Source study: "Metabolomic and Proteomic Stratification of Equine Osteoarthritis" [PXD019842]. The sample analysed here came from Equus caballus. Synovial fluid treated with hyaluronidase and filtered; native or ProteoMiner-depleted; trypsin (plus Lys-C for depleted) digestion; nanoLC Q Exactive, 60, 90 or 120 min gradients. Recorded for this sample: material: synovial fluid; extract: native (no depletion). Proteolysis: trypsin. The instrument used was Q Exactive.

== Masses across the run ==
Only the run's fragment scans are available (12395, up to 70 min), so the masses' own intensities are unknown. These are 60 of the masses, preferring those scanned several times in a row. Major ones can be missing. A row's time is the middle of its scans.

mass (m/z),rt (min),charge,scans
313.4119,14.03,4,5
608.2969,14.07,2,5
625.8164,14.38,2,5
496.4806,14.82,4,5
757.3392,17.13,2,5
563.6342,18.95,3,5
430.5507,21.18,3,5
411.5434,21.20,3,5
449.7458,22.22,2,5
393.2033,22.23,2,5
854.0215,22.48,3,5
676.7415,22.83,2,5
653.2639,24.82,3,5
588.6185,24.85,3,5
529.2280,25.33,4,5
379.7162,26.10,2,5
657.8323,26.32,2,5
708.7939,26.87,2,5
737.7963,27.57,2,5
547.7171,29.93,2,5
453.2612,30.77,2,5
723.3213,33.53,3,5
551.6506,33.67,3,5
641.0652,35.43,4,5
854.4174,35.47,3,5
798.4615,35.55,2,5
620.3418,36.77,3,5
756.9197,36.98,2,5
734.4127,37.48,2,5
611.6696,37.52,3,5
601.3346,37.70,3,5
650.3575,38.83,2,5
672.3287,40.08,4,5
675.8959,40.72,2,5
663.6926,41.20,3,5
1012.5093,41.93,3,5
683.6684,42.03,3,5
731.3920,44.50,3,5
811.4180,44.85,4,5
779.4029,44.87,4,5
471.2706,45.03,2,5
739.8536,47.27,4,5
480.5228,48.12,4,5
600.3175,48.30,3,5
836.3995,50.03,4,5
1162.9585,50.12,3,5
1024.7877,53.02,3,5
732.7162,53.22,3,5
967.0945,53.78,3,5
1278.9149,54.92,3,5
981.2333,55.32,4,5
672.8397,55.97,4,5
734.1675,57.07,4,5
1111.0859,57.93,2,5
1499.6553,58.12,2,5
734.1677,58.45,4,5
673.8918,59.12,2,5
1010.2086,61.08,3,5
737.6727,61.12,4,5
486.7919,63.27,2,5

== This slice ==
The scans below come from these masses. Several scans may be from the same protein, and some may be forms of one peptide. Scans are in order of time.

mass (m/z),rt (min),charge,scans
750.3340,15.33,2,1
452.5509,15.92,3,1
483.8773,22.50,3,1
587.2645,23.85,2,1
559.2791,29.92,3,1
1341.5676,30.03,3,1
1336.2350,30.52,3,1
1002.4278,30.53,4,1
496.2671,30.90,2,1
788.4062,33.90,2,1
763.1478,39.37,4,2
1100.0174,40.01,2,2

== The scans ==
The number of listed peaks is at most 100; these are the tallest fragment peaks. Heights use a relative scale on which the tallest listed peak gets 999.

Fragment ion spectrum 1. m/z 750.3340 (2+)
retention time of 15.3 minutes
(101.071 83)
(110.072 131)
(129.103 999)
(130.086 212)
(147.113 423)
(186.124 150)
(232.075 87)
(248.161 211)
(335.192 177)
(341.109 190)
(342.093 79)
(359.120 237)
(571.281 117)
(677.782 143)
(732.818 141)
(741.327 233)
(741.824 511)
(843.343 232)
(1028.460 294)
Ranked matches: {"QDDLGKGGNEESTK with a sodium ion in place of a proton (+21.982 Da); the site is not settled": 0.40}
Protein: Superoxide dismutase [Cu-Zn] (SOD1, P00443), if the peptide is right
Peaks accounted for: 147.11 y1 | 248.16 y2 | 335.19 y3 | 843.34 y8 | 1028.46 y10 | 571.28 y11(2+) | 359.12 b3 | 129.10 y1-H2O | 130.09 y1-NH3 | 677.78 y13-NH3(2+) | 341.11 b3-H2O | 342.09 b3-NH3 | 101.07 a1 | 741.33 parent-H2O(2+) | 741.82 parent-NH3(2+) | 186.12 GK internal

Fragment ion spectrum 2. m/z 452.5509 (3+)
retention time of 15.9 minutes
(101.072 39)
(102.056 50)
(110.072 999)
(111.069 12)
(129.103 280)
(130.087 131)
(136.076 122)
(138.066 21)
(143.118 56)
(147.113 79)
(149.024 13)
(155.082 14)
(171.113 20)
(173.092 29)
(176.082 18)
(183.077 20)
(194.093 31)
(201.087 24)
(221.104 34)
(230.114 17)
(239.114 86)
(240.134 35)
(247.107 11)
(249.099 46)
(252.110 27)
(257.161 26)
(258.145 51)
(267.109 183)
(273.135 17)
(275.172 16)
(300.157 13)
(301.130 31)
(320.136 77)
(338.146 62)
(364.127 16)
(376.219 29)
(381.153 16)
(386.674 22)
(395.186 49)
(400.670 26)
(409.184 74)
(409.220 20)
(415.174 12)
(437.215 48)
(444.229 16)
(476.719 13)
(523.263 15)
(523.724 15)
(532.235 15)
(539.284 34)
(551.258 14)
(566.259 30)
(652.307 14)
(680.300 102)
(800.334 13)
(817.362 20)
Ranked matches: {"HEAVENHYTQK": 0.99}
Protein: Immunoglobulin heavy constant mu (IGHM, H9GZQ9)
Peaks accounted for: 147.11 y1 | 275.17 y2 | 376.22 y3 | 539.28 y4 | 267.11 b2 | 338.15 b3 | 437.22 b4 | 566.26 b5 | 680.30 b6 | 817.36 b7 | 409.18 b7(2+) | 129.10 y1-H2O | 130.09 y1-NH3 | 257.16 y2-H2O | 258.15 y2-NH3 | 249.10 b2-H2O | 320.14 b3-H2O | 800.33 b7-NH3 | 400.67 b7-NH3(2+) | 532.24 b9-H2O(2+) | 239.11 a2 | 409.22 a4 | 652.31 a6 | 143.12 AV-CO internal | 171.11 AV internal | 173.09 EA-CO internal | 183.08 EA-H2O internal | 201.09 EA internal | 230.11 TQ internal | 252.11 NH internal | 273.14 HY-CO internal | 300.16 EAV internal | 301.13 HY internal | 381.15 ENH internal | 415.17 NHY internal | 101.07 imm Q | 102.06 imm E | 110.07 imm H | 136.08 imm Y

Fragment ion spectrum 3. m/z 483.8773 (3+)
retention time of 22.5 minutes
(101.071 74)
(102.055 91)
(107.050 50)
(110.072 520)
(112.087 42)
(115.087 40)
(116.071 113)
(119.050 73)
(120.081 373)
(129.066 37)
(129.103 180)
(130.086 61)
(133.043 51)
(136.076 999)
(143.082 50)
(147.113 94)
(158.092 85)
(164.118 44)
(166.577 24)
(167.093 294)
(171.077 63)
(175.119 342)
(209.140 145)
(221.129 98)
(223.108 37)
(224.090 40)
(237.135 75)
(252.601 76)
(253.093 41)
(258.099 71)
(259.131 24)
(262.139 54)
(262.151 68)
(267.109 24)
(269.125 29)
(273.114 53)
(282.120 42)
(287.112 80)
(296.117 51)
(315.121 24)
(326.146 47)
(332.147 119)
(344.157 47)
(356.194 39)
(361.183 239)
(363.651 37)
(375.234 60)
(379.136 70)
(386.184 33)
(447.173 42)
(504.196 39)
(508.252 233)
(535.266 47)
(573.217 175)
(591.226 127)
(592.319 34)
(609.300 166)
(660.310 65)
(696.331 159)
Ranked matches: {"(cam)-HHDGSYSTFGER": 0.65, "HH(cam)DGSYSTFGER": 0.05}
Protein: Alpha-2-macroglobulin (A2M, F6RI47), if the peptide is right
Peaks accounted for, taking the likeliest candidate: 175.12 y1 | 361.18 y3 | 508.25 y4 | 609.30 y5 | 696.33 y6 | 332.15 b2 | 166.58 b2(2+) | 447.17 b3 | 224.09 b3(2+) | 504.20 b4 | 252.60 b4(2+) | 591.23 b5 | 296.12 b5(2+) | 158.09 y1-NH3 | 344.16 y3-NH3 | 573.22 b5-H2O | 287.11 b5-H2O(2+) | 167.09 a1 | 253.09 HD internal | 102.06 imm E | 110.07 imm H | 112.09 imm R-NH3 | 120.08 imm F | 136.08 imm Y

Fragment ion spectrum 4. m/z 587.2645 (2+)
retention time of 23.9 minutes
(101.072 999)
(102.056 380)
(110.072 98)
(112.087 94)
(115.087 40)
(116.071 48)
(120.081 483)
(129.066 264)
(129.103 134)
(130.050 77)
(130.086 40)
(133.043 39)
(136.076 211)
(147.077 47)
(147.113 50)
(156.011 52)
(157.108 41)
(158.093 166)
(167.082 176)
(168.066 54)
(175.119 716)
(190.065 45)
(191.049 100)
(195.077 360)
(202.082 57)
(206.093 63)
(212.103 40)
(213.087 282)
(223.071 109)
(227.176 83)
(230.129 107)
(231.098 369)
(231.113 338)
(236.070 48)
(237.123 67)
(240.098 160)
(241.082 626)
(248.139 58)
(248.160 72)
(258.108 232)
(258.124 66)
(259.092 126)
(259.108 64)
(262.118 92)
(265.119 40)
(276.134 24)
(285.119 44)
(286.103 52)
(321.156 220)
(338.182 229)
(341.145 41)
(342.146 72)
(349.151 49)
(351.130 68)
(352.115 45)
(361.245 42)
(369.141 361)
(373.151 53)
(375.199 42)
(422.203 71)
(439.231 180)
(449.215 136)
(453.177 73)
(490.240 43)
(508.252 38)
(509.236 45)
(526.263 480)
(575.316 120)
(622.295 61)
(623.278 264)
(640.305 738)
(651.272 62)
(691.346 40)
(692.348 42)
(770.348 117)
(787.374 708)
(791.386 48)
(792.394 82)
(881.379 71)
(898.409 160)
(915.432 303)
Ranked matches: {"EEQFNSTYR": 0.99}
Protein: Immunoglobulin heavy constant mu (IGHM, H9GZQ9)
Peaks accounted for: 175.12 y1 | 338.18 y2 | 439.23 y3 | 526.26 y4 | 640.31 y5 | 787.37 y6 | 915.43 y7 | 259.09 b2 | 157.11 y1-H2O | 158.09 y1-NH3 | 321.16 y2-NH3 | 422.20 y3-NH3 | 508.25 y4-H2O | 509.24 y4-NH3 | 622.30 y5-H2O | 623.28 y5-NH3 | 770.35 y6-NH3 | 898.41 y7-NH3 | 449.22 y7-H2O(2+) | 241.08 b2-H2O | 369.14 b3-H2O | 102.06 a1 | 231.10 a2 | 202.08 NS internal | 237.12 TY-CO internal | 240.10 EQ-H2O internal | 248.14 QF-CO internal | 258.11 EQ internal | 262.12 FN internal | 265.12 TY internal | 276.13 QF internal | 349.15 FNS internal | 101.07 imm Q | 112.09 imm R-NH3 | 120.08 imm F | 136.08 imm Y

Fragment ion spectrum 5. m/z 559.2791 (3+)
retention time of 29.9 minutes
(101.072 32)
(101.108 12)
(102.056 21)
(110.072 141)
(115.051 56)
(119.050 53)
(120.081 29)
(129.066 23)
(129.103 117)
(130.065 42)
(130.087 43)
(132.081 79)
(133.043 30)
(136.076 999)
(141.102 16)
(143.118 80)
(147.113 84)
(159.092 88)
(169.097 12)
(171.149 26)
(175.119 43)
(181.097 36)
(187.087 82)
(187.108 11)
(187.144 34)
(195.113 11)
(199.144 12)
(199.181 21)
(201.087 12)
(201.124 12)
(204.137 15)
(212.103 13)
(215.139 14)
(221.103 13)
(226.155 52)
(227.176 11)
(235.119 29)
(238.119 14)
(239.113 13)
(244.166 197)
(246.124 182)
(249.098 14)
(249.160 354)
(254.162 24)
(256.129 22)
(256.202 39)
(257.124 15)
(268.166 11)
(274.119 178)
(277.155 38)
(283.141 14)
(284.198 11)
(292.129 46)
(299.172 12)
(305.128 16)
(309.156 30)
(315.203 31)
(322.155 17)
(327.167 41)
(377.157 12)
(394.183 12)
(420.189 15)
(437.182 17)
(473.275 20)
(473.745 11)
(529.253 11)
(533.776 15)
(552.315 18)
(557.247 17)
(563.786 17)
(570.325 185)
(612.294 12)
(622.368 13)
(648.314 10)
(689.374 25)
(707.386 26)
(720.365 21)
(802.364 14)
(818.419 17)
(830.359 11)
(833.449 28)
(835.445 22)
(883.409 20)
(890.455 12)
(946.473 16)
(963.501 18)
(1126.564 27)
Ranked matches: {"YISWYQQHPGTAPK": 0.99}
Protein: Immmunoglobulin lambda light chain variable region (IGL, A0A0A1E6I7)
Peaks accounted for: 147.11 y1 | 244.17 y2 | 315.20 y3 | 473.28 y5 | 570.33 y6 | 707.39 y7 | 835.45 y8 | 963.50 y9 | 1126.56 y10 | 563.79 y10(2+) | 277.16 b2 | 129.10 y1-H2O | 130.09 y1-NH3 | 226.16 y2-H2O | 552.32 y6-H2O | 689.37 y7-H2O | 818.42 y8-NH3 | 946.47 y9-NH3 | 473.75 y9-NH3(2+) | 648.31 y11-NH3(2+) | 249.16 a2 | 141.10 AP-CO internal | 169.10 AP internal | 201.12 IS internal | 235.12 HP internal | 238.12 PGT-H2O internal | 246.12 SW-CO internal | 256.13 PGT internal | 257.12 QQ internal | 274.12 SW internal | 292.13 YQ internal | 327.17 PGTA internal | 394.18 QQH internal | 420.19 YQQ internal | 437.18 SWY internal | 557.25 YQQH internal | 101.07 imm Q | 101.11 imm K | 110.07 imm H | 136.08 imm Y | 159.09 imm W

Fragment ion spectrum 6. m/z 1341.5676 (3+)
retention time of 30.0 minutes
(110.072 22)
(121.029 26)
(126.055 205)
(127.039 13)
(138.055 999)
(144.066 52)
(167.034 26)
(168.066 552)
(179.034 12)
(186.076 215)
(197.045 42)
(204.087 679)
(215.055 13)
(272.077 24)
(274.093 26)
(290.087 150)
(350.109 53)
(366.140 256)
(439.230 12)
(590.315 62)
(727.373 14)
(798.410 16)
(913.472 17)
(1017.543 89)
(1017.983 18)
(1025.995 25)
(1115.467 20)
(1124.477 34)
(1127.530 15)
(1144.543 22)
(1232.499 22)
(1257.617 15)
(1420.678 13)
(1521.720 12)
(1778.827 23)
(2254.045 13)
Ranked matches: {"SSLNQTYIC(cam)SVAHPASSTK, glycosylated (about 1972 Da of glycan, composition uncertain)": 0.90}
Protein: Immunoglobulin heavy constant mu (IGHM, H9GZQ9)
Peaks accounted for: 590.32 y6 | 727.37 y7 | 798.41 y8 | 1144.54 y11 | 1257.62 y12 | 1420.68 y13 | 1521.72 y14 | 1127.53 y11-NH3 | 138.06 oxonium HexNAc fragment | 144.07 oxonium HexNAc fragment | 168.07 oxonium HexNAc-2H2O | 186.08 oxonium HexNAc-H2O | 204.09 oxonium HexNAc | 366.14 oxonium HexHexNAc | 1026.00 Y0(2+) | 2254.05 Y1 | 110.07 imm H

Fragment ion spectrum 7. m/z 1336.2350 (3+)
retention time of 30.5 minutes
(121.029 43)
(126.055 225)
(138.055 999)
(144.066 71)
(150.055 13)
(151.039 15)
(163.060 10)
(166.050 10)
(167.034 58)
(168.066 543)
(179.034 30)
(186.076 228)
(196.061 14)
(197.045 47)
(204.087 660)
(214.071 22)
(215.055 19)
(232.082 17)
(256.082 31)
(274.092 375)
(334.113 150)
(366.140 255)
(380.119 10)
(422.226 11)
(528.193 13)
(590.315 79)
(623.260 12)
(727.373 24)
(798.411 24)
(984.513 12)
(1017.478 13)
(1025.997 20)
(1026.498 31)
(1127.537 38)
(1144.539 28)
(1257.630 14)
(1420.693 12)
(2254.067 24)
Ranked matches: {"SSLNQTYIC(cam)SVAHPASSTK with an N-glycan of about 1956 Da, composition not settled": 0.90}
Protein: Immunoglobulin heavy constant mu (IGHM, H9GZQ9)
Peaks accounted for: 422.23 y4 | 590.32 y6 | 727.37 y7 | 798.41 y8 | 984.51 y10 | 1144.54 y11 | 1257.63 y12 | 1420.69 y13 | 138.06 oxonium HexNAc fragment | 144.07 oxonium HexNAc fragment | 168.07 oxonium HexNAc-2H2O | 186.08 oxonium HexNAc-H2O | 204.09 oxonium HexNAc | 366.14 oxonium HexHexNAc | 528.19 oxonium Hex2HexNAc | 1026.00 Y0(2+) | 2254.07 Y1 | 1026.50 Y0(2+) 13C

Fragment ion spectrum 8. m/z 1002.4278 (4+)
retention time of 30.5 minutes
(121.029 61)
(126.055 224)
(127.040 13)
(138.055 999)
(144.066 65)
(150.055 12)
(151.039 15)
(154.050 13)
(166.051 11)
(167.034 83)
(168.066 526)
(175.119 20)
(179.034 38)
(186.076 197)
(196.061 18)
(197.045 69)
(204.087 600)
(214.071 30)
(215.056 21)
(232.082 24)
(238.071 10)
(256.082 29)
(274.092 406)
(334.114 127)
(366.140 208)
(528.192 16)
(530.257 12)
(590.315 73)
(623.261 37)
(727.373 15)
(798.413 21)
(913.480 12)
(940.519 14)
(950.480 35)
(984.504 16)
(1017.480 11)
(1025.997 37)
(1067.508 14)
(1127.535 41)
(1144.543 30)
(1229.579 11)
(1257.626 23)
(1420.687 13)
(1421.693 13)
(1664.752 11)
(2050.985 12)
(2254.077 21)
Ranked matches: {"SSLNQTYIC(cam)SVAHPASSTK plus an N-glycan near 1956 Da; its composition is open": 0.90}
Protein: Immunoglobulin heavy constant mu (IGHM, H9GZQ9)
Peaks accounted for: 590.32 y6 | 727.37 y7 | 798.41 y8 | 984.50 y10 | 1144.54 y11 | 1257.63 y12 | 1420.69 y13 | 530.26 b5 | 138.06 oxonium HexNAc fragment | 144.07 oxonium HexNAc fragment | 168.07 oxonium HexNAc-2H2O | 186.08 oxonium HexNAc-H2O | 204.09 oxonium HexNAc | 366.14 oxonium HexHexNAc | 528.19 oxonium Hex2HexNAc | 1026.00 Y0(2+) | 2050.99 Y0 | 2254.08 Y1 | 1421.69 y13 13C

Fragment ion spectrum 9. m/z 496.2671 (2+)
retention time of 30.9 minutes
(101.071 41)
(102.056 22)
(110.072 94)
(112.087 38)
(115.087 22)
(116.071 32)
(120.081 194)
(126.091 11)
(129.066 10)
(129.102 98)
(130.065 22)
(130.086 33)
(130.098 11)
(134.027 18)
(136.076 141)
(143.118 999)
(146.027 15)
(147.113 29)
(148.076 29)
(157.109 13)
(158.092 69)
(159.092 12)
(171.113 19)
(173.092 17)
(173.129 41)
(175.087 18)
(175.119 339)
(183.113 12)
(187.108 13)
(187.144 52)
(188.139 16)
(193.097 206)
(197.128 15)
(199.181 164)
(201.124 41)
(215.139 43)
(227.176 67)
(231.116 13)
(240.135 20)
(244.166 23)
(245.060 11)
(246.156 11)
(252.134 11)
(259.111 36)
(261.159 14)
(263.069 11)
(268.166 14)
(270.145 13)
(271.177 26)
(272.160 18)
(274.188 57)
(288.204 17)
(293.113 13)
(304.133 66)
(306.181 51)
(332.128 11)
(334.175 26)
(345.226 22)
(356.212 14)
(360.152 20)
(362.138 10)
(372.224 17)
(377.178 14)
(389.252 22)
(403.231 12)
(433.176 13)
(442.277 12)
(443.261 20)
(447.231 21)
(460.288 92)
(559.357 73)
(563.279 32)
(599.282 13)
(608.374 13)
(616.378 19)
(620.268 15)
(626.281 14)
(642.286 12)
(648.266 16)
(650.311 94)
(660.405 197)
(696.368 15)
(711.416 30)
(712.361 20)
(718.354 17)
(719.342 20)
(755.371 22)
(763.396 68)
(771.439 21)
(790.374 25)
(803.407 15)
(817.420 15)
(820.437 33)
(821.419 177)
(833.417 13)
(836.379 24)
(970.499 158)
Ranked matches: {"AVC(cam)K(hex)PVR": 0.75}
Protein: C3/C5 convertase (C2, A0A3Q2HC43), if the peptide is right
Peaks accounted for: 175.12 y1 | 274.19 y2 | 821.42 y5 | 171.11 b2 | 817.42 b6 | 157.11 y1-H2O | 158.09 y1-NH3 | 143.12 a2 | 112.09 imm R-NH3

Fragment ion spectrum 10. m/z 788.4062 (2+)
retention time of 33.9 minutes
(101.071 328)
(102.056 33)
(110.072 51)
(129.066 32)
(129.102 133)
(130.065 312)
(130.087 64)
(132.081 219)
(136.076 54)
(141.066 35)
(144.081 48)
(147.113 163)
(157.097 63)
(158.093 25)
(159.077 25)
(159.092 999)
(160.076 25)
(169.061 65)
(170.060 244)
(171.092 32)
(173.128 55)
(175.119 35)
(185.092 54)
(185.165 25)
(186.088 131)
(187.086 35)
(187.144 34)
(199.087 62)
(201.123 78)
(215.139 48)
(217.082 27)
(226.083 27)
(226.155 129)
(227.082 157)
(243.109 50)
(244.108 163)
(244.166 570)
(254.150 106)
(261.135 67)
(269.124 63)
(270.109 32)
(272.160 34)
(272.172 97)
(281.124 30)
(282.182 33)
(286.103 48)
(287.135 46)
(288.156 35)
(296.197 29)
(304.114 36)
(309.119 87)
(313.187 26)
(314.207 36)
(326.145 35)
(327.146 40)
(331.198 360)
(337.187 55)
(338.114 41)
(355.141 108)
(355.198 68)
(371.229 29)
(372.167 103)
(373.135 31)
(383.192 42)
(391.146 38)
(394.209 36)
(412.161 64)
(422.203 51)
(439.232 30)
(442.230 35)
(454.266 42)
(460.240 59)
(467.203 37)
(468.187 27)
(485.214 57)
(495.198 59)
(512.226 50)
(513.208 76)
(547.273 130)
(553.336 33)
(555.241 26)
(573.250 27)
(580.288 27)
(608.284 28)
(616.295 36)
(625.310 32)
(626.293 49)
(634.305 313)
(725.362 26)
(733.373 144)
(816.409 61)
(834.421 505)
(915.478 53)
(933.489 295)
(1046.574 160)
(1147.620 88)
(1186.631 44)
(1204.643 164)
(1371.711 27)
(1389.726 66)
Ranked matches: {"WGQGTLVTVSSESPK": 0.99}
Protein: Immunoglobulin heavy constant mu (IGHM, H9GZQ9)
Peaks accounted for: 147.11 y1 | 244.17 y2 | 331.20 y3 | 460.24 y4 | 547.27 y5 | 634.31 y6 | 733.37 y7 | 834.42 y8 | 933.49 y9 | 1046.57 y10 | 1147.62 y11 | 1204.64 y12 | 1389.73 y14 | 244.11 b2 | 372.17 b3 | 129.10 y1-H2O | 130.09 y1-NH3 | 226.16 y2-H2O | 313.19 y3-H2O | 442.23 y4-H2O | 616.30 y6-H2O | 816.41 y8-H2O | 915.48 y9-H2O | 1186.63 y12-H2O | 1371.71 y14-H2O | 355.14 b3-NH3 | 412.16 b4-NH3 | 512.23 b5-H2O | 513.21 b5-NH3 | 625.31 b6-H2O | 626.29 b6-NH3 | 725.36 b7-NH3 | 141.07 GT-H2O internal | 157.10 SP-CO internal | 158.09 GQ-CO internal | 159.08 GT internal | 173.13 VT-CO internal | 185.09 SP internal | 186.09 GQ internal | 187.14 TL-CO internal | 201.12 VT internal | 215.14 TL internal | 217.08 SE internal | 243.11 GQG internal | 254.15 GTL-H2O internal | 269.12 QGT-H2O internal | 272.16 GTL internal | 286.10 SSE-H2O internal | 287.14 QGT internal | 288.16 TVS internal | 296.20 TLV-H2O internal | 304.11 SSE internal | 314.21 TLV internal | 371.23 GTLV internal | 391.15 SSES internal | 101.07 imm Q | 102.06 imm E | 159.09 imm W

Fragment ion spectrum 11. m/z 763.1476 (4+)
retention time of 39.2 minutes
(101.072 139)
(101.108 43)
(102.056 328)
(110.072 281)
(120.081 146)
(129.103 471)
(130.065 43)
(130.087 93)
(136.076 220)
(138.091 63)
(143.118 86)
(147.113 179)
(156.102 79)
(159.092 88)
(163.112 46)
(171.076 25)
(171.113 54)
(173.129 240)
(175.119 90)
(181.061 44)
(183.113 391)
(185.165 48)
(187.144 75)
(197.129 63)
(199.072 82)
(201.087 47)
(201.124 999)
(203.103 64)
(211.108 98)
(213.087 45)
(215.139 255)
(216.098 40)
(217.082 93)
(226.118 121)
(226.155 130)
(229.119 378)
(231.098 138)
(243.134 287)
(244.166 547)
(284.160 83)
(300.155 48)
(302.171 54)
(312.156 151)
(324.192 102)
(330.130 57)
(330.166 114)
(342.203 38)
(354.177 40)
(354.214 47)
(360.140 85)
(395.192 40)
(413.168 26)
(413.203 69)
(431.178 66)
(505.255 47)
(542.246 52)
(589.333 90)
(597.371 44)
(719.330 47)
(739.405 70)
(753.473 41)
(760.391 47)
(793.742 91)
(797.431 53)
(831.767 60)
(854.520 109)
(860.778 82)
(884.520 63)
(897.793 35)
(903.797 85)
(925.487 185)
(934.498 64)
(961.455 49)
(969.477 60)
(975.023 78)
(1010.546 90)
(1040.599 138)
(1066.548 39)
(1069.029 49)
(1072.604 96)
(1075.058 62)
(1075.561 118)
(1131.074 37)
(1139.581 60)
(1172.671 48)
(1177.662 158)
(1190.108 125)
Ranked matches: {"EVLESLTEEAVKEDNSVHWTRPQKPK": 0.99}
Protein: Alpha-2-macroglobulin (A2M, F6RI47)
Peaks accounted for: 147.11 y1 | 244.17 y2 | 597.37 y5 | 753.47 y6 | 854.52 y7 | 1040.60 y8 | 1177.66 y9 | 589.33 y9(2+) | 739.41 y12(2+) | 925.49 y15(2+) | 975.02 y16(2+) | 1010.55 y17(2+) | 1075.06 y18(2+) | 1139.58 y19(2+) | 1190.11 y20(2+) | 793.74 y20(3+) | 229.12 b2 | 342.20 b3 | 129.10 y1-H2O | 130.09 y1-NH3 | 226.16 y2-H2O | 1066.55 y18-NH3(2+) | 1131.07 y19-NH3(2+) | 211.11 b2-H2O | 324.19 b3-H2O | 102.06 a1 | 201.12 a2 | 143.12 AV-CO internal | 171.11 AV internal | 187.14 LT-CO internal | 197.13 LT-H2O internal | 199.07 ES-H2O internal | 201.09 EA internal | 203.10 TE-CO internal | 213.09 TE-H2O internal | 215.14 LT internal | 217.08 ES internal | 226.12 PQ internal | 231.10 TE internal | 243.13 LE internal | 284.16 SLT-H2O internal | 300.16 EAV internal | 302.17 SLT internal | 312.16 LES-H2O internal | 330.13 EEA internal | 330.17 LES internal | 354.21 PQK internal | 360.14 TEE internal | 431.18 TEEA internal | 101.07 imm Q | 101.11 imm K | 110.07 imm H | 159.09 imm W | 1075.56 y18(2+) 13C

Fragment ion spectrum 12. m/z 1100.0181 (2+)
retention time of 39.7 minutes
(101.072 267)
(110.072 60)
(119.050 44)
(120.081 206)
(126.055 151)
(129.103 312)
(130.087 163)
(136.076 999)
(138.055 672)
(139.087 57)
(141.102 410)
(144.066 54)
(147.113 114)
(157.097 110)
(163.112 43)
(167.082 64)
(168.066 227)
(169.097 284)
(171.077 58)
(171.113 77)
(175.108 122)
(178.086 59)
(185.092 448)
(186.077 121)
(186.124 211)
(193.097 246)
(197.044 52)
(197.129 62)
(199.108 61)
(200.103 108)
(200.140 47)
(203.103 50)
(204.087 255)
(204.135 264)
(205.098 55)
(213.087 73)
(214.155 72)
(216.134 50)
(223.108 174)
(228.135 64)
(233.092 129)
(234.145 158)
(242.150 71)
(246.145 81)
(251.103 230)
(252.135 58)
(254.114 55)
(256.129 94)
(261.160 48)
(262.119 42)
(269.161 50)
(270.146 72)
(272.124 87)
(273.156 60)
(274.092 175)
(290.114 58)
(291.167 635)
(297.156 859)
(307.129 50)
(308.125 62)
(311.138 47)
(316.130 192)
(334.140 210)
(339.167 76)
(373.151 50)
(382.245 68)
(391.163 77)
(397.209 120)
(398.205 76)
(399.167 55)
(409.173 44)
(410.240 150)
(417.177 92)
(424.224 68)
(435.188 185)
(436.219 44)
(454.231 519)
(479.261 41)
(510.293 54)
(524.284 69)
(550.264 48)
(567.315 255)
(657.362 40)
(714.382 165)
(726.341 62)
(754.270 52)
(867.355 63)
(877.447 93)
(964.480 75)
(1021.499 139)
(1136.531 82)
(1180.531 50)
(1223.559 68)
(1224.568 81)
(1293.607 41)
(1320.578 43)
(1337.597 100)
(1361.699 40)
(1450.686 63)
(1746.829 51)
Ranked matches: no confident match

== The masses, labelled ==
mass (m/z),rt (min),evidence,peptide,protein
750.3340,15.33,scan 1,QDDLGKGGNEESTK + a sodium ion in place of a proton (+21.982 Da) (site open) (only a guess),"SOD1, if the peptide is right"
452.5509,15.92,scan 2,HEAVENHYTQK,IGHM
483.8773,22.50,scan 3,(cam)-HHDGSYSTFGER (uncertain),"A2M, if the peptide is right"
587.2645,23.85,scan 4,EEQFNSTYR,IGHM
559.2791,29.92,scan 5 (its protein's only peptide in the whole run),YISWYQQHPGTAPK,IGL (rests on one peptide)
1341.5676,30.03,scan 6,"SSLNQTYIC(cam)SVAHPASSTK, glycosylated (about 1972 Da of glycan, composition uncertain)",IGHM
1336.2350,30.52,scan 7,SSLNQTYIC(cam)SVAHPASSTK carrying about 1956 Da of N-glycan of unsettled composition,IGHM
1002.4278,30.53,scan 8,SSLNQTYIC(cam)SVAHPASSTK carrying about 1956 Da of N-glycan of unsettled composition,IGHM
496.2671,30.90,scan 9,AVC(cam)K(hex)PVR (uncertain),"C3/C5 convertase (A0A3Q2HC43), if the peptide is right"
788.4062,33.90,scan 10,WGQGTLVTVSSESPK,IGHM
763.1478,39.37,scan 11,EVLESLTEEAVKEDNSVHWTRPQKPK,A2M
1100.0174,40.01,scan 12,unknown,-

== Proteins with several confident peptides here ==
- Scans 2, 4, 6, 7, 8 and 10: 4 peptides of Immunoglobulin heavy constant mu (IGHM, H9GZQ9). These scans cover residues 120-134, 203-221, 300-308 and 438-448 of its 525 residues.